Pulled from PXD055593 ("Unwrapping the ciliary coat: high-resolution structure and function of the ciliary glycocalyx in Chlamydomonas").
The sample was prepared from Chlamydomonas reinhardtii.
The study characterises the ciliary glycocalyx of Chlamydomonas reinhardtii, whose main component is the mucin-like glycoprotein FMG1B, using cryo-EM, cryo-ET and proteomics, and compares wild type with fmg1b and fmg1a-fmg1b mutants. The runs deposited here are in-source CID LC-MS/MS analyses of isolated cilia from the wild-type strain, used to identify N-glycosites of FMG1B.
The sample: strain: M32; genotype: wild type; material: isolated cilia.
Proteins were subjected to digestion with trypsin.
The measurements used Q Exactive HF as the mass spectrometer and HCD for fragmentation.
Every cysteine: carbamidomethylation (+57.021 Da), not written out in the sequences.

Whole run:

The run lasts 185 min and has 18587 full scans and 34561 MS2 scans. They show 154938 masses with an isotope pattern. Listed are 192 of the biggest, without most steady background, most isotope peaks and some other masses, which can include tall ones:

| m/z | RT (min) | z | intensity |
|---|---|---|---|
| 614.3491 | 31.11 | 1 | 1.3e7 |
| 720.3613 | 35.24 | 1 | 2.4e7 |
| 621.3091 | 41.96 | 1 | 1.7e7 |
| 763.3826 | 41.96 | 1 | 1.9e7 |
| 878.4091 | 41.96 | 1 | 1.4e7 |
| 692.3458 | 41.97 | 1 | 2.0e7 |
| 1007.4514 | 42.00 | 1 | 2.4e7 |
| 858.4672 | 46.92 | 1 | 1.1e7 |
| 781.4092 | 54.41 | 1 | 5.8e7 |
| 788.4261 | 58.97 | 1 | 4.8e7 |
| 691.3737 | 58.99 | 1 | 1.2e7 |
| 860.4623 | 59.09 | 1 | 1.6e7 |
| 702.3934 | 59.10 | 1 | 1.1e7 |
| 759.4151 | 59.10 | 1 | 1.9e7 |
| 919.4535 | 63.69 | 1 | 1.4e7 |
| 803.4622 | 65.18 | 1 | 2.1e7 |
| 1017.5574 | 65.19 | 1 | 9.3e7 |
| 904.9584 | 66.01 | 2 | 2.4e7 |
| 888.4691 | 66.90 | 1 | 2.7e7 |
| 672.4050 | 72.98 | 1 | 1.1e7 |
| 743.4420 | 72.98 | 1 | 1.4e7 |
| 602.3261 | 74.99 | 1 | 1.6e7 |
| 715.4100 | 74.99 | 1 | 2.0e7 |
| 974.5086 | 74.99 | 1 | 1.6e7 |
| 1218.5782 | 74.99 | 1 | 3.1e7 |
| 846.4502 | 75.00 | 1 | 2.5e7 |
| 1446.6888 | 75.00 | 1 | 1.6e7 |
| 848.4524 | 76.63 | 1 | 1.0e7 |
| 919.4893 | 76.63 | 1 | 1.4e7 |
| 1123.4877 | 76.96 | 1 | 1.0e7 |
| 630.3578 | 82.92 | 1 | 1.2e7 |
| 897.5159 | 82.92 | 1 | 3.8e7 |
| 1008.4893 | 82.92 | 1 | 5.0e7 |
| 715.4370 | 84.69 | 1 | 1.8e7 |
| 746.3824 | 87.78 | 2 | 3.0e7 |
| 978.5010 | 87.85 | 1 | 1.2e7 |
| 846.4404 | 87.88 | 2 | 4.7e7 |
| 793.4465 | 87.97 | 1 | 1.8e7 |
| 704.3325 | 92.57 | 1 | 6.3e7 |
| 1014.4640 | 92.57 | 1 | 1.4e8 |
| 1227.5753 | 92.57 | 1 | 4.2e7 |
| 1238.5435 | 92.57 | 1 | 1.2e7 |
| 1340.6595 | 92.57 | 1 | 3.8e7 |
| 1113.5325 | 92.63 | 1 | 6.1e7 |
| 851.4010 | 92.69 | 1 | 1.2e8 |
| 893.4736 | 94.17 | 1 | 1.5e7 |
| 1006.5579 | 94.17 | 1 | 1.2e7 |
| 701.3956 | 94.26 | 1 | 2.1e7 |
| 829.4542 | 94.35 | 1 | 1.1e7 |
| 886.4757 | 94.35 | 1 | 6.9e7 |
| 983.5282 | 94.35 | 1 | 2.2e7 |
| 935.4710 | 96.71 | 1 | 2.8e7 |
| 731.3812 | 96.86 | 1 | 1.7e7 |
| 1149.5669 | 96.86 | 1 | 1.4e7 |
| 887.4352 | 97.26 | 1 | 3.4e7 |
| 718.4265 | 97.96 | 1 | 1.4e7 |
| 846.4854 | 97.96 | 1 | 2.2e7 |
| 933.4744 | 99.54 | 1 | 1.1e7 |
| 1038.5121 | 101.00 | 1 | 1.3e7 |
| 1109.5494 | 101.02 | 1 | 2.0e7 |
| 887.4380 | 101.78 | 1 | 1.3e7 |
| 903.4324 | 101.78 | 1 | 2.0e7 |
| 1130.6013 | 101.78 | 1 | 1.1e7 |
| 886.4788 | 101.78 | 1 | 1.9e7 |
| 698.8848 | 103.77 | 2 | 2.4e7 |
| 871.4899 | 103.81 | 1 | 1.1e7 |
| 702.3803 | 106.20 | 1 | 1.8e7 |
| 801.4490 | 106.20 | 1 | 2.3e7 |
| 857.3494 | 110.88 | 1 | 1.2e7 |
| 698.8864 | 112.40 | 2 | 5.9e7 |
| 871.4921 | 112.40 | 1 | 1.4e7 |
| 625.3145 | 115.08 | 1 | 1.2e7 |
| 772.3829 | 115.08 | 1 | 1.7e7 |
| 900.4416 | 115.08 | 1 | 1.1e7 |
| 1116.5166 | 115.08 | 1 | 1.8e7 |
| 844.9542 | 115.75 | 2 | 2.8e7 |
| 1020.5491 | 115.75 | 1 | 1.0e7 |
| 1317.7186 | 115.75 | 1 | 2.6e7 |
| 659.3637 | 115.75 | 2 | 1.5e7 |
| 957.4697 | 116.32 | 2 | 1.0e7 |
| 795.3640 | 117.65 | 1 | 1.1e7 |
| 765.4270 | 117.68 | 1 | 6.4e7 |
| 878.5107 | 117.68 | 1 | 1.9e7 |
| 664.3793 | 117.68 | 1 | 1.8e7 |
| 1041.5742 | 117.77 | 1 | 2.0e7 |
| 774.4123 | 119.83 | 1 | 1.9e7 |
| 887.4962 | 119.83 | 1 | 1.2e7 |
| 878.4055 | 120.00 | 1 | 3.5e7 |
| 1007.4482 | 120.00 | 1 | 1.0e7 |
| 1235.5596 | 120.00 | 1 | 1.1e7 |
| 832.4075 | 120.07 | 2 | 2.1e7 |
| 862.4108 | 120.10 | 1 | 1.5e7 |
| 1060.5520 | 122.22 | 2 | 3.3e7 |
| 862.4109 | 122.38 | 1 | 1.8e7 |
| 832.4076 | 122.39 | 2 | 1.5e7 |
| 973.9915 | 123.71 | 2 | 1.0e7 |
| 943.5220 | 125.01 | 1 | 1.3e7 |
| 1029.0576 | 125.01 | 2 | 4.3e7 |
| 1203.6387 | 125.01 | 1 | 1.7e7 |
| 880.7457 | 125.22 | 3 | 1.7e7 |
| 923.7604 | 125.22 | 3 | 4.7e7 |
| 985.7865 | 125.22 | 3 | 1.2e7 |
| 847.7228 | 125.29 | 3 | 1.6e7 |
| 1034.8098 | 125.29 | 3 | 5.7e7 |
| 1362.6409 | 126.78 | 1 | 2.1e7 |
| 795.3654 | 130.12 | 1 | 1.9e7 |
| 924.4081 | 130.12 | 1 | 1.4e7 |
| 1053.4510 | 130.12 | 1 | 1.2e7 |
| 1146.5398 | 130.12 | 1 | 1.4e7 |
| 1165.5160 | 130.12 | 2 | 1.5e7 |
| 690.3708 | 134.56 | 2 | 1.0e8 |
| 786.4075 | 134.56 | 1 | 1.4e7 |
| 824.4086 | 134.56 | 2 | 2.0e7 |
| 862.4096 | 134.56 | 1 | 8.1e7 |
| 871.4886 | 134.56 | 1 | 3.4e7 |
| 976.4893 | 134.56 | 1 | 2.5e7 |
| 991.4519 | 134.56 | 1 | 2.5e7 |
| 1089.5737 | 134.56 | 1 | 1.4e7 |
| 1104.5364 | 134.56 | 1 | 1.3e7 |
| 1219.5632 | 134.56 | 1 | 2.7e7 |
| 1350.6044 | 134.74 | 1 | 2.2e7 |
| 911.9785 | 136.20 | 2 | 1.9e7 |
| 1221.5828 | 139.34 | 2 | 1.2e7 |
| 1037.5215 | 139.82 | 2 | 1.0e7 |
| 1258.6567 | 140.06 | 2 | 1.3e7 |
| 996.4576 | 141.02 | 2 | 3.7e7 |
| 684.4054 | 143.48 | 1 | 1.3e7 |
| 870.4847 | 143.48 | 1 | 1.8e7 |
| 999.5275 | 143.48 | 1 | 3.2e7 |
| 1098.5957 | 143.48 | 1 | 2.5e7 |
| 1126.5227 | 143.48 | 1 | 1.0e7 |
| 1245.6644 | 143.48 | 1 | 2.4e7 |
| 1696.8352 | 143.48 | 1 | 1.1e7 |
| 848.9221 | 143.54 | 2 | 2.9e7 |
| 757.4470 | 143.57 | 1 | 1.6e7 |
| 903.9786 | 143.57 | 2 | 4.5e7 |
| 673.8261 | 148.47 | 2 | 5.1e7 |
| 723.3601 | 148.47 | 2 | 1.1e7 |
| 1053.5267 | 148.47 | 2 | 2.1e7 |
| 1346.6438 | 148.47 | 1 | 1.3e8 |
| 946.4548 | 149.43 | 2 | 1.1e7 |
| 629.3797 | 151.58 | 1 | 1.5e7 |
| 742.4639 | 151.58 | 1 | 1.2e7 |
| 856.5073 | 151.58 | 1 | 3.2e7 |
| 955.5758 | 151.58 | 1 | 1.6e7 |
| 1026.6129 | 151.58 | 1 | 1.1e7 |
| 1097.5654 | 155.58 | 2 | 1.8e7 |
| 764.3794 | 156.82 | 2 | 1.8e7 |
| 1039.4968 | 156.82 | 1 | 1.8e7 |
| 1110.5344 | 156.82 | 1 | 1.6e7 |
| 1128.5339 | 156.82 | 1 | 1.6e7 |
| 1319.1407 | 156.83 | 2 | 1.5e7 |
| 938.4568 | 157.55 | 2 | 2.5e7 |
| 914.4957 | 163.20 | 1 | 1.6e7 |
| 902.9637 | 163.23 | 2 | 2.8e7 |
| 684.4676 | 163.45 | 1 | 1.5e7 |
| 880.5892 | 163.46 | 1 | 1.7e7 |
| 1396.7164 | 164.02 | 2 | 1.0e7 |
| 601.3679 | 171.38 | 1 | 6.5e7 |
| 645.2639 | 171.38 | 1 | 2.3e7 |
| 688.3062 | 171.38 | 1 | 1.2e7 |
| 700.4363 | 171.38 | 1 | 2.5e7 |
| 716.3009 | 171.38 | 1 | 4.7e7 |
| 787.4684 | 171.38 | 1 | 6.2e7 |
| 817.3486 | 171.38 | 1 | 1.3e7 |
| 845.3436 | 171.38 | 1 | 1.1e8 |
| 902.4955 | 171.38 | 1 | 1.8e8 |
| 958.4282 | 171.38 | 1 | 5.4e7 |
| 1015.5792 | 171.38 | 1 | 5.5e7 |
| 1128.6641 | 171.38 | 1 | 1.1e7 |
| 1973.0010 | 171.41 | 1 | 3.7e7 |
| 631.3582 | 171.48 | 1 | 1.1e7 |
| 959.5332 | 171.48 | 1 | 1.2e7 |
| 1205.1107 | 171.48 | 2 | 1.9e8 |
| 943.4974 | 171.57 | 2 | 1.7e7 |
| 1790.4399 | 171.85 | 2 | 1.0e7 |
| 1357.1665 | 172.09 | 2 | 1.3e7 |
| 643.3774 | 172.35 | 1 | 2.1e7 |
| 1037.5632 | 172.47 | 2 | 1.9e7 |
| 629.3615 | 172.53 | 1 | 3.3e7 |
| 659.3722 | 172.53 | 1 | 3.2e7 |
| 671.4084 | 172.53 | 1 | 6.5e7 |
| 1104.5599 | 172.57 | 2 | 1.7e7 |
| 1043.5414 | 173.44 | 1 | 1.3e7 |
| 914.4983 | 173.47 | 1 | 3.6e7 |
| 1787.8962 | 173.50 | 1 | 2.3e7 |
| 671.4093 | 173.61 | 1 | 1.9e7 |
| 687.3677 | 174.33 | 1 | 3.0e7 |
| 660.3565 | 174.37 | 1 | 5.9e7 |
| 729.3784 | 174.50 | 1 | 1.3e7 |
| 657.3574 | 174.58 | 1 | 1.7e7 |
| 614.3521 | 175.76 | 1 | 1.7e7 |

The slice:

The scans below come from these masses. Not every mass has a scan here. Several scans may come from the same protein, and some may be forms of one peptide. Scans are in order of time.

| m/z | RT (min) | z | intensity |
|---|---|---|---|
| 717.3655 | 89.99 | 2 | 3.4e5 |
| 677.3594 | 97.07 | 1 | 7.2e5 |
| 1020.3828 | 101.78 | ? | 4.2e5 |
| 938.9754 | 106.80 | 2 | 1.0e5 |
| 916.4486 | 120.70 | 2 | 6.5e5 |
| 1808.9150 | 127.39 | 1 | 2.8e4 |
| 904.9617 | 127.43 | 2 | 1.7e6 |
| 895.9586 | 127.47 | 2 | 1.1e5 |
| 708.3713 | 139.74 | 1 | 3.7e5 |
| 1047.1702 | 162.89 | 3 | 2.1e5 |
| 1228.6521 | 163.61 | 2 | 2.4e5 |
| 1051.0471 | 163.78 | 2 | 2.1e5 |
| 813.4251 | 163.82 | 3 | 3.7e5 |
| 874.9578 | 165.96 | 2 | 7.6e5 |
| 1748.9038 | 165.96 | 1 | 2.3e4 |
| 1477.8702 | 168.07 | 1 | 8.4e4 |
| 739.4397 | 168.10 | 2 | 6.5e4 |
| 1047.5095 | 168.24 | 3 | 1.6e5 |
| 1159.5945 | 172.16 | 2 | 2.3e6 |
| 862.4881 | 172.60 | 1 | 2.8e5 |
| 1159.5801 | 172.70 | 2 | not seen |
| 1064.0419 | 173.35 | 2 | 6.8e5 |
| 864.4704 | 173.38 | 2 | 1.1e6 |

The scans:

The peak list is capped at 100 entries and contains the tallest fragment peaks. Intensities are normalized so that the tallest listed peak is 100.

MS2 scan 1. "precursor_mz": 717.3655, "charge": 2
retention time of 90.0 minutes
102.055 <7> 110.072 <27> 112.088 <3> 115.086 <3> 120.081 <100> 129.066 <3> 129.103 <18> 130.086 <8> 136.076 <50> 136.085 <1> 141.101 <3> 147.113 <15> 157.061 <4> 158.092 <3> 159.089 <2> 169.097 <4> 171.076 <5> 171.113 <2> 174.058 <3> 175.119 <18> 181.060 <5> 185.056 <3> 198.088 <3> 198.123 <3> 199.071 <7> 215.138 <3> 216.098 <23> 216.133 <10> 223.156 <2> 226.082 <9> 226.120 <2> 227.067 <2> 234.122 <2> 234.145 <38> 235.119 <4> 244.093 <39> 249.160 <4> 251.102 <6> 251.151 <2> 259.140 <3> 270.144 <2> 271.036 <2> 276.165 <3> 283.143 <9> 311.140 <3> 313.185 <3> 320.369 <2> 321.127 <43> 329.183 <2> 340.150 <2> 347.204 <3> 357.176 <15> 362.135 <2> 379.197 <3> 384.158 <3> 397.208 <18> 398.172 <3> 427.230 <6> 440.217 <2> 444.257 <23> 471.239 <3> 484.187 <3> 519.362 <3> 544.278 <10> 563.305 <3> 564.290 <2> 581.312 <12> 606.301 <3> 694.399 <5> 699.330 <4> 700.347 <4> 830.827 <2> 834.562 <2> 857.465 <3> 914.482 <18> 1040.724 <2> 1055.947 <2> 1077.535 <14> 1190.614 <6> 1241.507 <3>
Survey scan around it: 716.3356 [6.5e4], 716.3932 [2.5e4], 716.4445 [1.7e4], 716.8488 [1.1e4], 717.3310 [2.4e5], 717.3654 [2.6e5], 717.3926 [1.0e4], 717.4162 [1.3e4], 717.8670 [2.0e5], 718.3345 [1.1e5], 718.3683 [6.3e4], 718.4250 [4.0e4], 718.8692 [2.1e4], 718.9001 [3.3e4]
Rank 1: NELYGYLHPATR (99%)
Source protein: Dynein beta chain, flagellar outer arm (ODA4, Q39565)
Matched peaks: immonium E at 102.055, immonium H at 110.072, immonium R-NH3 at 112.088, immonium Y at 136.076, PA-CO internal at 141.101, y1-NH3 at 158.092, PA internal at 169.097, y1 at 175.119, a2 at 216.098, LH-CO internal at 223.156, b2-H2O at 226.082, b2-NH3 at 227.067, HP internal at 235.119, b2 at 244.093, LH internal at 251.151, y2-NH3 at 259.140, PAT internal at 270.144, y2 at 276.165, a3 at 329.183, b3-NH3 at 340.150, y3 at 347.204, b3 at 357.176, YGY internal at 384.158, y4-NH3 at 427.230, y4 at 444.257, y5-H2O at 563.305, y5-NH3 at 564.290, y5 at 581.312, y6 at 694.399, y7 at 857.465, y8 at 914.482, y9 at 1077.535, y10 at 1190.614

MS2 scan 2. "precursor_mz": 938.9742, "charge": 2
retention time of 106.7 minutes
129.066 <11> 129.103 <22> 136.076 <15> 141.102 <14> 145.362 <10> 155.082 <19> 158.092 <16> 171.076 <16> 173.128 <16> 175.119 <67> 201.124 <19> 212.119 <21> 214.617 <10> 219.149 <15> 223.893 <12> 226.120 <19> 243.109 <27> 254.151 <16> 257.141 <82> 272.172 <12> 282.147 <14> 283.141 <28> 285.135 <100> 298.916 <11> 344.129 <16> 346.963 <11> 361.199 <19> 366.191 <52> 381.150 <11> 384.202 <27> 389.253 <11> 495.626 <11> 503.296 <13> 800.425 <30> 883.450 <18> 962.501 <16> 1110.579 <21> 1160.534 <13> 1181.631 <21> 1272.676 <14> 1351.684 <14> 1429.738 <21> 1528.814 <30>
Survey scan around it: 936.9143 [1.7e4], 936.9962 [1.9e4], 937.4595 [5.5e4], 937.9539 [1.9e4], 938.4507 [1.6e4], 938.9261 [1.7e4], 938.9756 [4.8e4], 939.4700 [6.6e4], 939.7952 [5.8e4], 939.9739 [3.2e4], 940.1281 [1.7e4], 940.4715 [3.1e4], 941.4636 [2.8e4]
Rank 1: HFVTFAVQM[+15.9949]PNAEITR (60%)
Source protein: Dynein beta chain, flagellar outer arm (ODA4, Q39565), if the peptide is right
Matched peaks: y1-NH3 at 158.092, VT-CO internal at 173.128, y1 at 175.119, VT internal at 201.124, a2 at 257.141, PNA internal at 283.141, b2 at 285.135, b3-H2O at 366.191, b3 at 384.202, y3 at 389.253, y7 at 800.425, b10-CH4SO at 1110.579, y11-CH4SO at 1181.631, y13-CH4SO at 1429.738, y14-CH4SO at 1528.814

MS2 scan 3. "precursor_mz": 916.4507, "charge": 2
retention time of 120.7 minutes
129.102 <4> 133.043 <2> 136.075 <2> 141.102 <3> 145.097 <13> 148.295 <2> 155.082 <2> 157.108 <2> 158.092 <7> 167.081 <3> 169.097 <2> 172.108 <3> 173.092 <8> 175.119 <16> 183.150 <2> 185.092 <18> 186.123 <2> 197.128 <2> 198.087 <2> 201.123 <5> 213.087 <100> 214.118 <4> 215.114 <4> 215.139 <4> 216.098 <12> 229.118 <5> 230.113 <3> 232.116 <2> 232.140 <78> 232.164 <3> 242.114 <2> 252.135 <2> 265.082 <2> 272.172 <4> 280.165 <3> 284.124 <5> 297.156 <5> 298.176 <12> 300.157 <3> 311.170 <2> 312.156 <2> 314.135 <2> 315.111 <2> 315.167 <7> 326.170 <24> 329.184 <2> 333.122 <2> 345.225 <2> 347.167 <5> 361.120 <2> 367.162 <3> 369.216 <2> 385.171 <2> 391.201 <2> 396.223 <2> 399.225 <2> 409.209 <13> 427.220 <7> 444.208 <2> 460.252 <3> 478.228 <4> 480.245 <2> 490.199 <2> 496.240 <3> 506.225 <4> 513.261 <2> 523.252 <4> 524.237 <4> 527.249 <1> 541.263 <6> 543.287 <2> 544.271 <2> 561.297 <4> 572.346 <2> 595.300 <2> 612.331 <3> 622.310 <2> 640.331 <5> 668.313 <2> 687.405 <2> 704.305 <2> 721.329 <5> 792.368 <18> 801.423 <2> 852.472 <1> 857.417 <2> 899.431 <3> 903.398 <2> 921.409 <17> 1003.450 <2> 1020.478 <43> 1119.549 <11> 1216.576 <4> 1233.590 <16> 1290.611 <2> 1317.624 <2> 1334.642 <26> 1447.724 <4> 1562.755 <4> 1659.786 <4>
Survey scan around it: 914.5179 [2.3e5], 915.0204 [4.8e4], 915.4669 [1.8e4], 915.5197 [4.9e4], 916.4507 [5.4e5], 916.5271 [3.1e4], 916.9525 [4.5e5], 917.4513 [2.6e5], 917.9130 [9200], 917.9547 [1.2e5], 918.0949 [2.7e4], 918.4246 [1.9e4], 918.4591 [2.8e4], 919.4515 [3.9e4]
Rank 1: TAPDITNVVEACTLDGR (99%)
Source protein: Dynein beta chain, flagellar outer arm (ODA4, Q39565)
Matched peaks: immonium C(cam) at 133.043, AP-CO internal at 141.102, a2 at 145.097, b2-H2O at 155.082, y1-H2O at 157.108, y1-NH3 at 158.092, AP internal at 169.097, b2 at 173.092, y1 at 175.119, PD-CO internal at 185.092, NV-CO internal at 186.123, IT-H2O internal at 197.128, TN-H2O internal at 198.087, DI-CO internal at 201.123, PD internal at 213.087, NV internal at 214.118, y2-NH3 at 215.114, IT internal at 215.139, TN internal at 216.098, DI internal at 229.118, y2 at 232.140, b3-H2O at 252.135, APD internal at 284.124, TNV-H2O internal at 297.156, VEA internal at 300.157, ITN-H2O internal at 311.170, ACT-H2O internal at 315.111, TNV internal at 315.167, PDI internal at 326.170, ITN internal at 329.184, ACT internal at 333.122, y3 at 347.167, EAC internal at 361.120, b4-H2O at 367.162, b4 at 385.171, VVEA internal at 399.225, PDIT internal at 427.220, DITN internal at 444.208, y4 at 460.252, b5-H2O at 480.245, CTLD internal at 490.199, PDITN internal at 541.263, y5-H2O at 543.287, y5-NH3 at 544.271, y5 at 561.297, PDITNV internal at 640.331, y6-NH3 at 704.305, y6 at 721.329, y7 at 792.368, y16-NH3++ at 857.417, y8-H2O at 903.398, y8 at 921.409, y9-NH3 at 1003.450, y9 at 1020.478, y10 at 1119.549, y11 at 1233.590, y12 at 1334.642, y13 at 1447.724, y14 at 1562.755

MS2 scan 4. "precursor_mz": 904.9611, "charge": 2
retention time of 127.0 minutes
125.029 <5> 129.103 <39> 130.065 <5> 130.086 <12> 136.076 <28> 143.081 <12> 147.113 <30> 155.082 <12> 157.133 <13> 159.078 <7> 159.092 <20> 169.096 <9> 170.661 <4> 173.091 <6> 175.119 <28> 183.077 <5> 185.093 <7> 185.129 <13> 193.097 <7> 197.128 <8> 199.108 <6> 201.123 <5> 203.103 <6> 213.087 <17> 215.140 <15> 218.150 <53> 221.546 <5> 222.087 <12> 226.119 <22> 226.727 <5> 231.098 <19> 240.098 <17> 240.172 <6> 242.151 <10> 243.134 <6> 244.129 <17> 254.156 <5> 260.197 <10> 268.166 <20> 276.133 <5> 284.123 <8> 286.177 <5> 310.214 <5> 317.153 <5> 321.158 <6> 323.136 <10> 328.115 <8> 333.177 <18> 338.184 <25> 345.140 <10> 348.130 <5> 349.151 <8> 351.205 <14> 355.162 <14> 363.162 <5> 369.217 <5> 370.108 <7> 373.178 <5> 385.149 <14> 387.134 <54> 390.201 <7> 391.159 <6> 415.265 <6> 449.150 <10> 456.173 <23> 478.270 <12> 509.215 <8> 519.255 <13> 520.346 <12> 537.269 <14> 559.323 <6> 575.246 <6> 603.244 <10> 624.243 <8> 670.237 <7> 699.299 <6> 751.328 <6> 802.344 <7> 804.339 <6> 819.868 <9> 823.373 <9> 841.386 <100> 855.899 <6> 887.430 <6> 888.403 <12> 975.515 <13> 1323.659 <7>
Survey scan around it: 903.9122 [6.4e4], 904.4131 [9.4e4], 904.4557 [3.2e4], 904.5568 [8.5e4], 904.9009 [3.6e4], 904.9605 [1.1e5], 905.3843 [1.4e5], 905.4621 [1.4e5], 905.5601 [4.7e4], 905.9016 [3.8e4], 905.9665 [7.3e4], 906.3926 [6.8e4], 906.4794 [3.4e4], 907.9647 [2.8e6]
Rank 1: AATELGYQPDDQFLLK (99%)
Source protein: Dynein beta chain, flagellar outer arm (ODA4, Q39565)
Matched peaks: y1-H2O at 129.103, y1-NH3 at 130.086, immonium Y at 136.076, b2 at 143.081, y1 at 147.113, b3-H2O at 226.119, b3 at 244.129, y2 at 260.197, b4-H2O at 355.162, y4 at 520.346, y8 at 975.515, y11 at 1323.659

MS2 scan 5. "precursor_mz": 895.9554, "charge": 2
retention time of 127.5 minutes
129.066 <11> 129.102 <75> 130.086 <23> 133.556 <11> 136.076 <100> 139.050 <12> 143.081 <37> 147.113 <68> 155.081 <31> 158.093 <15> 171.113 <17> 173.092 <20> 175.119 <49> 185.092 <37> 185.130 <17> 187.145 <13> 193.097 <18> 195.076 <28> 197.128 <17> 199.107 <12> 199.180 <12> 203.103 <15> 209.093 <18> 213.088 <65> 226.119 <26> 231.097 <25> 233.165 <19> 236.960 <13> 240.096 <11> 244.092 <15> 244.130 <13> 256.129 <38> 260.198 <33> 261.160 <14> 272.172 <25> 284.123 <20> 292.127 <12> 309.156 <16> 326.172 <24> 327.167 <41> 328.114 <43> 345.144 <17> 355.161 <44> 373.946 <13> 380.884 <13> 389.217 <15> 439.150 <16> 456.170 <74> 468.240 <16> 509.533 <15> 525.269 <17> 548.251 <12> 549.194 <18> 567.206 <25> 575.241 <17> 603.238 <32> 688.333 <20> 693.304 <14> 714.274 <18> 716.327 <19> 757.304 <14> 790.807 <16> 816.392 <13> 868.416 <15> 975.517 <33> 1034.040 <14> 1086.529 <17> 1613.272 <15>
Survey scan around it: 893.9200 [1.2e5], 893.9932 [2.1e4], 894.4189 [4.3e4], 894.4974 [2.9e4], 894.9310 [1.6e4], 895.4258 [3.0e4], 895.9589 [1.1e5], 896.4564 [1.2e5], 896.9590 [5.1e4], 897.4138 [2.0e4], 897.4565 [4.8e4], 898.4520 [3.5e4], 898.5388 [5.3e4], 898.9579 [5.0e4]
Relative to scan 4, the neutral mass is about 18.01 Da lighter. The peaks in common include scan 4's b2, b3, y1, y2 and y8.
Rank 1: AATE[-18.0106]LGYQPDDQFLLK (80%); or AAT[-18.0106]ELGYQPDDQFLLK (5%)
Too few site-determining ions to place the modification firmly.
Source protein: Dynein beta chain, flagellar outer arm (ODA4, Q39565)
Matched peaks, taking the likeliest candidate: y1-H2O at 129.102, y1-NH3 at 130.086, immonium Y at 136.076, b2 at 143.081, y1 at 147.113, b3-H2O at 226.119, b3 at 244.130, y2 at 260.198, ATE[-18.0106] internal at 284.123, TE[-18.0106]L internal at 326.172, a4 at 327.167, PDD internal at 328.114, b4 at 355.161, QFL internal at 389.217, b6 at 525.269, b7 at 688.333, PDDQFL internal at 716.327, b8 at 816.392, y8 at 975.517

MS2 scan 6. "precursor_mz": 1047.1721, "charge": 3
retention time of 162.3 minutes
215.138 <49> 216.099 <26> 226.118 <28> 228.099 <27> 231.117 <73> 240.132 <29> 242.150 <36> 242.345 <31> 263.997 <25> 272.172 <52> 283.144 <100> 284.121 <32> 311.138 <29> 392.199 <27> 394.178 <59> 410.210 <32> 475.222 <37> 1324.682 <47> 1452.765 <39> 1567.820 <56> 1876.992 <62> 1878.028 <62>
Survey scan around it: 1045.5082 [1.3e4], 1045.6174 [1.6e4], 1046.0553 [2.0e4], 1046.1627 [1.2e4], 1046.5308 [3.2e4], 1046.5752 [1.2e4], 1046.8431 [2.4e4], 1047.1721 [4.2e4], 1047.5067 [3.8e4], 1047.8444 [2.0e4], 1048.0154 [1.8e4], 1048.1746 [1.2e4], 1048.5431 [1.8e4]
Rank 1: MVYFVDDM[+15.9949]NMPLVDKYDTQSSIELLR isolated at M+1 (35%); or MVYFVDDMNM[+15.9949]PLVDKYDTQSSIELLR isolated at M+1 (25%)
Too few site-determining ions to place the modification firmly.
Source protein: Dynein beta chain, flagellar outer arm (ODA4, Q39565), if the peptide is right
Matched peaks, taking the likeliest candidate: b2 at 231.117, b3 at 394.178, VYF internal at 410.210, y11 at 1324.682, y12 at 1452.765, y13 at 1567.820, y16 at 1876.992

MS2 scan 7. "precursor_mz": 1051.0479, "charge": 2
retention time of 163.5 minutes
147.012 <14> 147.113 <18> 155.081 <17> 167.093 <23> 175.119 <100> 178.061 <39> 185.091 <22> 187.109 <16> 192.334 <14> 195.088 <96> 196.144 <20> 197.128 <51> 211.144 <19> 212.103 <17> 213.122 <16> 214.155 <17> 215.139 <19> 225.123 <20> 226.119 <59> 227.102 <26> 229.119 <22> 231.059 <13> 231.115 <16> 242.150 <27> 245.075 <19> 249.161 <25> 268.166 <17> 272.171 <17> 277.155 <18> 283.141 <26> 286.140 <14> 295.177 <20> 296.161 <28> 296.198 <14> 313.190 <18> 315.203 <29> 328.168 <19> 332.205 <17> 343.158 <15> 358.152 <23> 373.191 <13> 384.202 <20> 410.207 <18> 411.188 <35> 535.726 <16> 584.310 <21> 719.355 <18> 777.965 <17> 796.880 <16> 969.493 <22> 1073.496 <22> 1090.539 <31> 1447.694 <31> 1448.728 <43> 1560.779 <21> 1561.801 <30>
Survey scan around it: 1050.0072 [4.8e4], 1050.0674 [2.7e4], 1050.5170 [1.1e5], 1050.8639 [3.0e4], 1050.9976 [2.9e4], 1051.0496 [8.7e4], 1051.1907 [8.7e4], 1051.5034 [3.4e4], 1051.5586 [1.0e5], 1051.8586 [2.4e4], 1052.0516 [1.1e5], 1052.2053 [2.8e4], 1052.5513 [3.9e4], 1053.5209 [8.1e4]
Rank 1: QLADLIDEINKEQTSLDR (85%)
Source protein: Dynein beta chain, flagellar outer arm (ODA4, Q39565)
Matched peaks: y1 at 175.119, a2 at 214.155, b2-NH3 at 225.123, b2 at 242.150, b3-H2O at 295.177, b3-NH3 at 296.161, b3 at 313.190, b4-H2O at 410.207, b4-NH3 at 411.188, y6 at 719.355, y9 at 1090.539, y12 at 1447.694, y13 at 1560.779

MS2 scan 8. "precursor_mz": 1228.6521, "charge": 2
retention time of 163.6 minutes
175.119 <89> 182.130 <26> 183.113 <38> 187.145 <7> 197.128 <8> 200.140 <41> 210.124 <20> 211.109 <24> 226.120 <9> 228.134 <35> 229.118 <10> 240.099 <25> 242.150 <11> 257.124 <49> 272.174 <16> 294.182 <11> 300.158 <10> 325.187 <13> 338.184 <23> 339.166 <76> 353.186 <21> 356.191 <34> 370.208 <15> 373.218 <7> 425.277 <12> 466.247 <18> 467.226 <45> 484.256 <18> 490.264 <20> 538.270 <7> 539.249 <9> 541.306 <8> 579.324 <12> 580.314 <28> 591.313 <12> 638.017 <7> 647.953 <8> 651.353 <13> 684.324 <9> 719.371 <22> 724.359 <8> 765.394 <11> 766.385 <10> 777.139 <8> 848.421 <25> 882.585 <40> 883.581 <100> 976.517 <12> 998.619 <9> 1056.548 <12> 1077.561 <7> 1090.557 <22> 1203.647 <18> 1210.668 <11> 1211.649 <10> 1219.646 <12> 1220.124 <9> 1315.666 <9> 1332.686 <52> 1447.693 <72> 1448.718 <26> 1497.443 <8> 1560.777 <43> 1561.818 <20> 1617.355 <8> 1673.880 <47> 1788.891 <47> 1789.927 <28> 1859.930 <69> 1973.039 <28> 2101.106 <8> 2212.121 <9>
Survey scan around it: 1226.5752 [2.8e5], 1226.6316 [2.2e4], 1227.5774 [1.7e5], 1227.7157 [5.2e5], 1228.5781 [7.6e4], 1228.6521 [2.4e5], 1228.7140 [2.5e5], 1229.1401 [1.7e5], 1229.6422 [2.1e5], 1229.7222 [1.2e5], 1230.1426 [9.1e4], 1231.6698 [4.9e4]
Against scan 7, the neutral mass is about 355.21 Da heavier. Recurring here: that scan's y1, y6, y9, y12 and y13.
Rank 1: QVQQLADLIDEINKEQTSLDR (90%)
Source protein: Dynein beta chain, flagellar outer arm (ODA4, Q39565)
Matched peaks: y1 at 175.119, a2 at 200.140, b2-H2O at 210.124, b2-NH3 at 211.109, b2 at 228.134, DL internal at 229.118, QL internal at 242.150, QQ internal at 257.124, LAD internal at 300.158, b3-H2O at 338.184, b3-NH3 at 339.166, b3 at 356.191, QQL internal at 370.208, b4-H2O at 466.247, b4-NH3 at 467.226, b4 at 484.256, y4 at 490.264, b5-H2O at 579.324, b5-NH3 at 580.314, y5 at 591.313, b6-NH3 at 651.353, y6 at 719.371, y12++ at 724.359, b7-H2O at 765.394, b7-NH3 at 766.385, y7 at 848.421, y8 at 976.517, y9 at 1090.557, y10 at 1203.647, parent-H2O++ at 1219.646, parent-NH3++ at 1220.124, y11-NH3 at 1315.666, y11 at 1332.686, y12 at 1447.693, y13 at 1560.777, y14 at 1673.880, y15 at 1788.891, y16 at 1859.930, y17 at 1973.039, y18 at 2101.106, y19-NH3 at 2212.121

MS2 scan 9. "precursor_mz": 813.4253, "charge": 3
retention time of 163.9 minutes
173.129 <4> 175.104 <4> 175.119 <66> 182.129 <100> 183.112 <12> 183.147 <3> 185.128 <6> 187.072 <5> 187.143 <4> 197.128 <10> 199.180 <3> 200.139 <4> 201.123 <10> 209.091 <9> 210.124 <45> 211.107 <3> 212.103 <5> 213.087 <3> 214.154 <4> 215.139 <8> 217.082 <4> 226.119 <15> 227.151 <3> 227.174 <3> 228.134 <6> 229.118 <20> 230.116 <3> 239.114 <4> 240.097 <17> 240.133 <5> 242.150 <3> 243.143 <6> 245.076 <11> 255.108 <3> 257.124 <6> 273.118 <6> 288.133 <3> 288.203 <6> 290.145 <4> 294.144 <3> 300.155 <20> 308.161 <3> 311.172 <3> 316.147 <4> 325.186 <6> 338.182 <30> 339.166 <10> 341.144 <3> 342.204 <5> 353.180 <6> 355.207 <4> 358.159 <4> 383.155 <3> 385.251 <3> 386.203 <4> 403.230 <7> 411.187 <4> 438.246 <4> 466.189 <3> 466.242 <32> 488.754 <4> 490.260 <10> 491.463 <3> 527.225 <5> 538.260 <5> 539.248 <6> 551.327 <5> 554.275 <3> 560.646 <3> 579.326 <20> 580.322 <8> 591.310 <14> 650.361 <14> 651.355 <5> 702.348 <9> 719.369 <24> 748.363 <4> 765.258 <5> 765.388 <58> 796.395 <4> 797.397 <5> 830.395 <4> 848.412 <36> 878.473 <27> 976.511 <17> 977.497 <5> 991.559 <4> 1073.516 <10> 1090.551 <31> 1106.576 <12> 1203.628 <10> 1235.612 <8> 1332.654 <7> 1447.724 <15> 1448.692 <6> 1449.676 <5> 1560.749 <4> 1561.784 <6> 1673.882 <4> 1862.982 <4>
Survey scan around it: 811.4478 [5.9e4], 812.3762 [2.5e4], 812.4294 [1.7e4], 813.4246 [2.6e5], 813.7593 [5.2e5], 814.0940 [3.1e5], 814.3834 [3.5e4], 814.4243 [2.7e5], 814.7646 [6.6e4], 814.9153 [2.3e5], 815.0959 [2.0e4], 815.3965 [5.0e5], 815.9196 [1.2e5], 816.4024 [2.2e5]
Against scan 8, this peptide measures about 18.04 Da lighter. The peaks in common include that scan's y5, y6, y7, y8, y9, y10, y12 and y14.
Rank 1: QVQQLAD[-18.0106]LIDEINKEQTSLDR (85%)
Source protein: Dynein beta chain, flagellar outer arm (ODA4, Q39565)
Matched peaks: SL-CO internal at 173.129, y1 at 175.119, SL-H2O internal at 183.112, LA internal at 185.128, LI-CO internal at 199.180, a2 at 200.139, SL internal at 201.123, b2-H2O at 210.124, b2-NH3 at 211.107, QL-CO internal at 214.154, DE-CO internal at 217.082, LI internal at 227.174, b2 at 228.134, ID internal at 229.118, QL internal at 242.150, NK internal at 243.143, DE internal at 245.076, QQ internal at 257.124, y2-NH3 at 273.118, y2 at 290.145, b3-H2O at 338.182, b3-NH3 at 339.166, LID internal at 342.204, IDE internal at 358.159, y3-NH3 at 386.203, y3 at 403.230, b4-H2O at 466.242, y8++ at 488.754, y4 at 490.260, b5-H2O at 579.326, y5 at 591.310, b6-H2O at 650.361, b6-NH3 at 651.355, y6-NH3 at 702.348, y6 at 719.369, b7-NH3 at 748.363, b7 at 765.388, y7-H2O at 830.395, y7 at 848.412, b8 at 878.473, y8 at 976.511, b9 at 991.559, y9-NH3 at 1073.516, y9 at 1090.551, b10 at 1106.576, y10 at 1203.628, b11 at 1235.612, y11 at 1332.654, y12 at 1447.724, y14 at 1673.882

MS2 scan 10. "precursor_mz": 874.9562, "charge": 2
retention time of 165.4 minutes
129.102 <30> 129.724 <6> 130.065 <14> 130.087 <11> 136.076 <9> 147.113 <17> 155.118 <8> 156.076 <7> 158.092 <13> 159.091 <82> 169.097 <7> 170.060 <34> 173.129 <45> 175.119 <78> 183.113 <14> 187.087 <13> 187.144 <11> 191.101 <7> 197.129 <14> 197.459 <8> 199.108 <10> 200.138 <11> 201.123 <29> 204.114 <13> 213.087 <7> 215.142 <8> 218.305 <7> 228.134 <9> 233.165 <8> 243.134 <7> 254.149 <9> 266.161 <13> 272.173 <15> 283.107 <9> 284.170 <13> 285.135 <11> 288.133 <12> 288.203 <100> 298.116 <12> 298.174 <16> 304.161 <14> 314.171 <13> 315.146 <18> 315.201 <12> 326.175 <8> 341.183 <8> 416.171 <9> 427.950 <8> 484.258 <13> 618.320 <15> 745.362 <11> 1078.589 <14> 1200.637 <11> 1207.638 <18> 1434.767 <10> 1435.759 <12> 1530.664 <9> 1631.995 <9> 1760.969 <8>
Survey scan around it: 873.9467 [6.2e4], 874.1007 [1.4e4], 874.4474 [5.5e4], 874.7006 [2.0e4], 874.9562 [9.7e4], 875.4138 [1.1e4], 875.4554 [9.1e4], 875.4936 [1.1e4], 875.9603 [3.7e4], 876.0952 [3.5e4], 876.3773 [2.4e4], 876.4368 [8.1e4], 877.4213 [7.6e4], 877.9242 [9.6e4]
Rank 1: WQNLESIFIGSADIR (90%)
Source protein: Dynein beta chain, flagellar outer arm (ODA4, Q39565)
Matched peaks: y1-NH3 at 158.092, immonium W at 159.091, y1 at 175.119, y2 at 288.203, b2-NH3 at 298.116, b2 at 315.146, y6 at 618.320, y10 at 1078.589, y11 at 1207.638, y13 at 1434.767, y13 isotope at 1435.759

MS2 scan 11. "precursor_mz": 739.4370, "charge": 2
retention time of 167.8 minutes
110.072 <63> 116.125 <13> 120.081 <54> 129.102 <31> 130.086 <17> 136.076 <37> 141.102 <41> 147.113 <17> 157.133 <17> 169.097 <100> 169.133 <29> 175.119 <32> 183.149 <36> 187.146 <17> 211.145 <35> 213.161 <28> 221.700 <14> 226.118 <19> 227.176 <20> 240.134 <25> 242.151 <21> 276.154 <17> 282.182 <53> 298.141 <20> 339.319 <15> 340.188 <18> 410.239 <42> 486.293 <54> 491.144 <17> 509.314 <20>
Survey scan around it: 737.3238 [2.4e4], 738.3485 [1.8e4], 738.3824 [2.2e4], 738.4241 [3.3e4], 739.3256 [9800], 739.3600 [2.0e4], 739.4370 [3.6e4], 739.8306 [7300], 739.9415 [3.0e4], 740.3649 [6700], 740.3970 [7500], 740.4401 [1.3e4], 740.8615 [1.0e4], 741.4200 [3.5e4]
Rank 1: PALQVILEQPLEK (99%)
Source protein: Dynein beta chain, flagellar outer arm (ODA4, Q39565)
Matched peaks: y1-H2O at 129.102, y1-NH3 at 130.086, a2 at 141.102, y1 at 147.113, b2 at 169.097, y2 at 276.154, b3 at 282.182, PLE internal at 340.188, b4 at 410.239, y4 at 486.293, b5 at 509.314

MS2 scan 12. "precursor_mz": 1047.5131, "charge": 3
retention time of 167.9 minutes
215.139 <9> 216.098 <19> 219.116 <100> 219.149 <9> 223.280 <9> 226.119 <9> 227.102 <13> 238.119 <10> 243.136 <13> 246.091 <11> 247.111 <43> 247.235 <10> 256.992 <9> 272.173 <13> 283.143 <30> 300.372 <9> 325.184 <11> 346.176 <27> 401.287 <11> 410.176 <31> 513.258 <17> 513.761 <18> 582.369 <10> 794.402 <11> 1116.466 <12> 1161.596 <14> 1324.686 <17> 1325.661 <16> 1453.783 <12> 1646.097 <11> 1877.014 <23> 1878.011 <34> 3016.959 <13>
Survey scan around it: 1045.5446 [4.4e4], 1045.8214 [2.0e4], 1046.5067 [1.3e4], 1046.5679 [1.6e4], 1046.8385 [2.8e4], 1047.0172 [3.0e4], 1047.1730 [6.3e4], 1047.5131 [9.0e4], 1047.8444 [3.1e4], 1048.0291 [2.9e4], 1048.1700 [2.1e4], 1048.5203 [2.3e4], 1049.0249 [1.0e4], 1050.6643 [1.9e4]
Rank 1: M[+15.9949]VYFVDDMNMPLVDKYDTQSSIELLR isolated at M+2 (55%)
Source protein: Dynein beta chain, flagellar outer arm (ODA4, Q39565), if the peptide is right
Matched peaks: a2 at 219.116, b2 at 247.111, b3-CH4SO at 346.176, y3 at 401.287, b3 at 410.176, y10 at 1161.596, y11 at 1324.686, y16 at 1877.014, y16 isotope at 1878.011

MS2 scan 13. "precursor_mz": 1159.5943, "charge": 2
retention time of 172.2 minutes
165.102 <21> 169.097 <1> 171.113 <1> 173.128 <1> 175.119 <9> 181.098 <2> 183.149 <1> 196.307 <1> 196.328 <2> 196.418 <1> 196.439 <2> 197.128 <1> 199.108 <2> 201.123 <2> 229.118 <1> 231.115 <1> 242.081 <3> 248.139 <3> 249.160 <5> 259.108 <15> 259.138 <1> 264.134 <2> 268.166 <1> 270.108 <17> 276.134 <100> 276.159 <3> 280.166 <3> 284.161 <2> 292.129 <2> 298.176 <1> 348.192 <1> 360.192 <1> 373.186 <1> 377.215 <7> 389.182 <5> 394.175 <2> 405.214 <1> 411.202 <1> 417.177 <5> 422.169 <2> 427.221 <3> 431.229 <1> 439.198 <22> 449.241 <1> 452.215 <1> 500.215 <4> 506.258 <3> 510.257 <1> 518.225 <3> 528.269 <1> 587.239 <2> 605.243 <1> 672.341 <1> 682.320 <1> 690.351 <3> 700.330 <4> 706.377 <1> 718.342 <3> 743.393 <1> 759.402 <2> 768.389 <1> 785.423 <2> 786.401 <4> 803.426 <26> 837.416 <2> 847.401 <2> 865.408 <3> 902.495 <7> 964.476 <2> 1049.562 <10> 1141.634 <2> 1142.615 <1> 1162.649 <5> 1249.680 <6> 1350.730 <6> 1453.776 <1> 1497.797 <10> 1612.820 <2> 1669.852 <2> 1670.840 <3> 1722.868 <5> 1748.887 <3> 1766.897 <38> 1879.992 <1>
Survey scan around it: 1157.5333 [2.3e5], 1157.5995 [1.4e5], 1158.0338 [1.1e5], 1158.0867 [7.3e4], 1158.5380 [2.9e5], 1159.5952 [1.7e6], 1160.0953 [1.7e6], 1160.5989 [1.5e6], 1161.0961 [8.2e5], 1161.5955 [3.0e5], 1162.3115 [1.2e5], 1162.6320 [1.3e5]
Rank 1: FQYIPGDFTSLFVPTVETTR (99%)
Source protein: Dynein beta chain, flagellar outer arm (ODA4, Q39565)
Matched peaks: PT-CO internal at 171.113, SL-CO internal at 173.128, y1 at 175.119, PT-H2O internal at 181.098, VP internal at 197.128, PT internal at 199.108, SL internal at 201.123, VE internal at 229.118, a2 at 248.139, b2-NH3 at 259.108, y2-NH3 at 259.138, QY-CO internal at 264.134, IPG internal at 268.166, PGD internal at 270.108, b2 at 276.134, VPT-H2O internal at 280.166, QY internal at 292.129, VPT internal at 298.176, SLF internal at 348.192, y3-NH3 at 360.192, y3 at 377.215, QYI internal at 405.214, a3 at 411.202, PGDF internal at 417.177, b3-NH3 at 422.169, PTVE internal at 427.221, YIPG internal at 431.229, b3 at 439.198, FTSL internal at 449.241, y4 at 506.258, PGDFT internal at 518.225, PTVET internal at 528.269, y6 at 706.377, y7-H2O at 785.423, y7-NH3 at 786.401, y7 at 803.426, y8 at 902.495, y9 at 1049.562, y10 at 1162.649, y11 at 1249.680, y12 at 1350.730, y13 at 1497.797, b14 at 1612.820, y15 at 1669.852, y16-H2O at 1748.887, y16 at 1766.897, y17 at 1879.992

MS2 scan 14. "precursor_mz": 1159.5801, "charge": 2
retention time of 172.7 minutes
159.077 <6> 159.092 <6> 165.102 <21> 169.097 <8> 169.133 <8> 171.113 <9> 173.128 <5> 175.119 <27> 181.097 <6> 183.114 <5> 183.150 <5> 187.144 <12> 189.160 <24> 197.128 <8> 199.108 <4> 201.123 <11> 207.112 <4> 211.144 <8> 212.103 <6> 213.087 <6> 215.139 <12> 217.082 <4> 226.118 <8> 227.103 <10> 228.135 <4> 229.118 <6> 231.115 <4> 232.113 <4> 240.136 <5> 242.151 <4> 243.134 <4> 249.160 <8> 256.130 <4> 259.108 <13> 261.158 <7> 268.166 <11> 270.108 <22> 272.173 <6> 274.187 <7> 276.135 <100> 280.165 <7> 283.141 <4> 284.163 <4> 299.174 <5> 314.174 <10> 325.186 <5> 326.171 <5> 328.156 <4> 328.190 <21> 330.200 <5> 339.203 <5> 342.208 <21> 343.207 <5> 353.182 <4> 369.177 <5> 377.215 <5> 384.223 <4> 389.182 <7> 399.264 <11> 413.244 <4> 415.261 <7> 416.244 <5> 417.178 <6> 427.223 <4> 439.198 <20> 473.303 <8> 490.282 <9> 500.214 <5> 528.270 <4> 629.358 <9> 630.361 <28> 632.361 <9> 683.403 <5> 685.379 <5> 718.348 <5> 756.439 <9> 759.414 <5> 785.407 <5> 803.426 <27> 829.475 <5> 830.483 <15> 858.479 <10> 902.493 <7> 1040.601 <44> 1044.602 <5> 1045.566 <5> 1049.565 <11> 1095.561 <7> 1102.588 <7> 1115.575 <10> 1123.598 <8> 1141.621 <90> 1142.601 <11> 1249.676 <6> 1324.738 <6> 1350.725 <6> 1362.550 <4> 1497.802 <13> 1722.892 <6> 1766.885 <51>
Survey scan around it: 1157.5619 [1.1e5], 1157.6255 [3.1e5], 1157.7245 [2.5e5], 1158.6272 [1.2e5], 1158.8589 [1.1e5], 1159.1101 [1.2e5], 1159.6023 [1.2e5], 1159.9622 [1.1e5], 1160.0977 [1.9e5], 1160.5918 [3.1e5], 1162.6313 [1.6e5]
Same precursor as scan 13 and at about the same time. Shared peaks include that scan's y3, y7, y8, y9, y11, y12, y13 and y16.
Rank 1: FQYIPGDFTSLFVPTVETTR (90%)
Source protein: Dynein beta chain, flagellar outer arm (ODA4, Q39565)
Matched peaks: y1 at 175.119, b2-NH3 at 259.108, IPG internal at 268.166, PGD internal at 270.108, b2 at 276.135, y3 at 377.215, PGDF internal at 417.178, b3 at 439.198, PTVET internal at 528.270, y7 at 803.426, y8 at 902.493, y9 at 1049.565, y11 at 1249.676, y12 at 1350.725, y13 at 1497.802, y16 at 1766.885

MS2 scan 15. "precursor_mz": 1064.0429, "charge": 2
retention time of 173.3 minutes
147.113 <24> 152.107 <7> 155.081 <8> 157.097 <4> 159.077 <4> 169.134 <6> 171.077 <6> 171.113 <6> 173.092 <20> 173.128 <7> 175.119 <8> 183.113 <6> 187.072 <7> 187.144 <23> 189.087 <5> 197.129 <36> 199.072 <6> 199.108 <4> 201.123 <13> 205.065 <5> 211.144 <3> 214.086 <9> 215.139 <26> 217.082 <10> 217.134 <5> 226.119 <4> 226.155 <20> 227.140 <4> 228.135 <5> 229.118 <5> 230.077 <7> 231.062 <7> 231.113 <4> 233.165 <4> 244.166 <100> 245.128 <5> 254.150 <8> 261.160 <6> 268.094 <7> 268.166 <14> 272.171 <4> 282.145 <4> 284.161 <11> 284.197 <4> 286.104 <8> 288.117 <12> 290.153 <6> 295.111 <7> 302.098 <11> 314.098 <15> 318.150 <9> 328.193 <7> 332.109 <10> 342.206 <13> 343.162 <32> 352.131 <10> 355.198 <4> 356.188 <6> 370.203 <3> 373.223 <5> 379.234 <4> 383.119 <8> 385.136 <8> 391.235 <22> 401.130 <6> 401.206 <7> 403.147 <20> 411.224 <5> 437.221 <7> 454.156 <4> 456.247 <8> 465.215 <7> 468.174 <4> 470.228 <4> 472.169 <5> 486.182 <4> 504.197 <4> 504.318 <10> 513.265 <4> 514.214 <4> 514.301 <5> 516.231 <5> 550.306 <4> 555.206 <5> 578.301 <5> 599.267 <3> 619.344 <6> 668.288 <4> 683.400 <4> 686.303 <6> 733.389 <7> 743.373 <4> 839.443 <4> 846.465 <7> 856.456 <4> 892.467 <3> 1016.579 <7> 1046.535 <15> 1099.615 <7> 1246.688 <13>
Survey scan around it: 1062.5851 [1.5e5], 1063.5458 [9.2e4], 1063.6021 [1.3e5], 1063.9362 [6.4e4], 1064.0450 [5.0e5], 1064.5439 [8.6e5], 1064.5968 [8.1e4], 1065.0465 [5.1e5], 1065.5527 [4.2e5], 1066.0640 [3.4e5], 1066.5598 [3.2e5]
Rank 1: LTADDTSIFM[+15.9949]GLLNDLFPK (99%)
Source protein: Dynein beta chain, flagellar outer arm (ODA4, Q39565)
Matched peaks: y1 at 147.113, a2 at 187.144, b2-H2O at 197.129, b2 at 215.139, y2-H2O at 226.155, y2-NH3 at 227.140, y2 at 244.166, b3-H2O at 268.166, GLL internal at 284.197, TAD internal at 288.117, ADD internal at 302.098, DDT-H2O internal at 314.098, M[+15.9949]GL internal at 318.150, DDT internal at 332.109, LND internal at 343.162, FM[+15.9949]G internal at 352.131, y3-H2O at 373.223, y3 at 391.235, b4 at 401.206, TADD internal at 403.147, LLND internal at 456.247, IFM[+15.9949]G internal at 465.215, y4 at 504.318, b5 at 516.231, b6-H2O at 599.267, y5 at 619.344, b7-H2O at 686.303, y6 at 733.389, y7 at 846.465, y9 at 1016.579, y10-CH4SO at 1099.615, y11-CH4SO at 1246.688

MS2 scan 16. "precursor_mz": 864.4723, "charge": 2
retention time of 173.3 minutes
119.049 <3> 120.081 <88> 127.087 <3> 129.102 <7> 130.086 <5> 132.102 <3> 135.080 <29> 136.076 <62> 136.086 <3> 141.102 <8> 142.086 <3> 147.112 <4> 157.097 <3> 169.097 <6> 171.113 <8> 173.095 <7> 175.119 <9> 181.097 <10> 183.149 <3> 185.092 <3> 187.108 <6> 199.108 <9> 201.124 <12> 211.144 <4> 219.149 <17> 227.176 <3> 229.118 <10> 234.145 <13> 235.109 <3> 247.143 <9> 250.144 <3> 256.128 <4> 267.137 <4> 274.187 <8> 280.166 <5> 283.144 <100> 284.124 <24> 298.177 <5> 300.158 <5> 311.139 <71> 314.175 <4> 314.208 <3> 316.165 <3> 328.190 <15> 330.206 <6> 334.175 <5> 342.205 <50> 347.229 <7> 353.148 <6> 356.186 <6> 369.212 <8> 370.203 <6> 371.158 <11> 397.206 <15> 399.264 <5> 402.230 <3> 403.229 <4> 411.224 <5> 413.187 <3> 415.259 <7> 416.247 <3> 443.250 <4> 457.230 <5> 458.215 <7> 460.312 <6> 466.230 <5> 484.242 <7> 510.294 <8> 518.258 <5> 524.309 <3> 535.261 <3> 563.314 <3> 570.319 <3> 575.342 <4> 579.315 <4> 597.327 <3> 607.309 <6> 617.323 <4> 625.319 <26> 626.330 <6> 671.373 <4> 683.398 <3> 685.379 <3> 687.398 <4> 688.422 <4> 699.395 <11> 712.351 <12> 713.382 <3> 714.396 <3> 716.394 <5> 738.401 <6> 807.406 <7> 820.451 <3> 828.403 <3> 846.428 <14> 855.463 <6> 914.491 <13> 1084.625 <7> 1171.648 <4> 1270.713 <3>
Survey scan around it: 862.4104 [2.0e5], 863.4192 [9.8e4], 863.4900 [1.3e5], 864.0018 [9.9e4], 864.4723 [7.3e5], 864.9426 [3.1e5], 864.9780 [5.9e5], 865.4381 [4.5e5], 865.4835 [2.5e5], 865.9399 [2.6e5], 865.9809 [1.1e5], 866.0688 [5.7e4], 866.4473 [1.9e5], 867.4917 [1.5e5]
Rank 1: FYFVSPADLLDILSK (99%)
Source protein: Dynein beta chain, flagellar outer arm (ODA4, Q39565)
Matched peaks: immonium F at 120.081, y1-H2O at 129.102, y1-NH3 at 130.086, immonium Y at 136.076, PA-CO internal at 141.102, y1 at 147.112, SP-CO internal at 157.097, PA internal at 169.097, SP internal at 185.092, VS internal at 187.108, LS internal at 201.124, FV-CO internal at 219.149, LL internal at 227.176, DL internal at 229.118, y2 at 234.145, FV internal at 247.143, SPA internal at 256.128, a2 at 283.144, PAD internal at 284.124, b2 at 311.139, ILS internal at 314.208, FVS-H2O internal at 316.165, y3-NH3 at 330.206, FVS internal at 334.175, y3 at 347.229, SPAD internal at 371.158, PADL internal at 397.206, DLLD internal at 457.230, y4 at 460.312, PADLL internal at 510.294, y5 at 575.342, PADLLD internal at 625.319, y6 at 688.422, parent-H2O++ at 855.463, y10 at 1084.625, y11 at 1171.648, y12 at 1270.713

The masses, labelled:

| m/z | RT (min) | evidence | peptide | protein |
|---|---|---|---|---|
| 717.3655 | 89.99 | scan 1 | NELYGYLHPATR | ODA4 |
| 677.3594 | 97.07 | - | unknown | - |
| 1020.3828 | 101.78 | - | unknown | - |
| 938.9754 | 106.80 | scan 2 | HFVTFAVQM[+15.9949]PNAEITR (uncertain) | ODA4, if the peptide is right |
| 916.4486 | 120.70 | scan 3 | TAPDITNVVEACTLDGR | ODA4 |
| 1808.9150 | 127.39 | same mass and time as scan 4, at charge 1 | AATELGYQPDDQFLLK | ODA4 |
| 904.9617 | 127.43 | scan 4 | AATELGYQPDDQFLLK | ODA4 |
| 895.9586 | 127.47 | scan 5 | AATE[-18.0106]LGYQPDDQFLLK (site uncertain) | ODA4 |
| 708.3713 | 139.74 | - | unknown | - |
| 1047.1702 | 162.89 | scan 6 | MVYFVDDM[+15.9949]NMPLVDKYDTQSSIELLR isolated at M+1 (only a guess) | ODA4, if the peptide is right |
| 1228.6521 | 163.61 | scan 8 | QVQQLADLIDEINKEQTSLDR | ODA4 |
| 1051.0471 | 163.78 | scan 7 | QLADLIDEINKEQTSLDR | ODA4 |
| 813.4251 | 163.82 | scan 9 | QVQQLAD[-18.0106]LIDEINKEQTSLDR | ODA4 |
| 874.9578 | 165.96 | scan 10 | WQNLESIFIGSADIR | ODA4 |
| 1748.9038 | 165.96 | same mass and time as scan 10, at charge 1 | WQNLESIFIGSADIR | ODA4 |
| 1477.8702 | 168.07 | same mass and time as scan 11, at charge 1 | PALQVILEQPLEK | ODA4 |
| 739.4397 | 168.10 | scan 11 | PALQVILEQPLEK | ODA4 |
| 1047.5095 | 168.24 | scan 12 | M[+15.9949]VYFVDDMNMPLVDKYDTQSSIELLR isolated at M+2 (uncertain) | ODA4, if the peptide is right |
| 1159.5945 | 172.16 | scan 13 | FQYIPGDFTSLFVPTVETTR | ODA4 |
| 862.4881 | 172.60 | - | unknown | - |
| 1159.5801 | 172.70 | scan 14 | FQYIPGDFTSLFVPTVETTR | ODA4 |
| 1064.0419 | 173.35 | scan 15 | LTADDTSIFM[+15.9949]GLLNDLFPK | ODA4 |
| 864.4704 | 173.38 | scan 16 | FYFVSPADLLDILSK | ODA4 |

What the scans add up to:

- Scans 1, 3, 4, 5, 7, 8, 9, 10, 11, 13, 14, 15 and 16: 10 peptides of Dynein beta chain, flagellar outer arm (ODA4, Q39565). These scans cover residues 1568-1582, 1605-1621, 1653-1667, 1802-1822, 2131-2149, 2169-2184, 2239-2250, 2492-2511 and 2566-2578 of its 4568 residues. Scans 2, 6 and 12 may belong here too.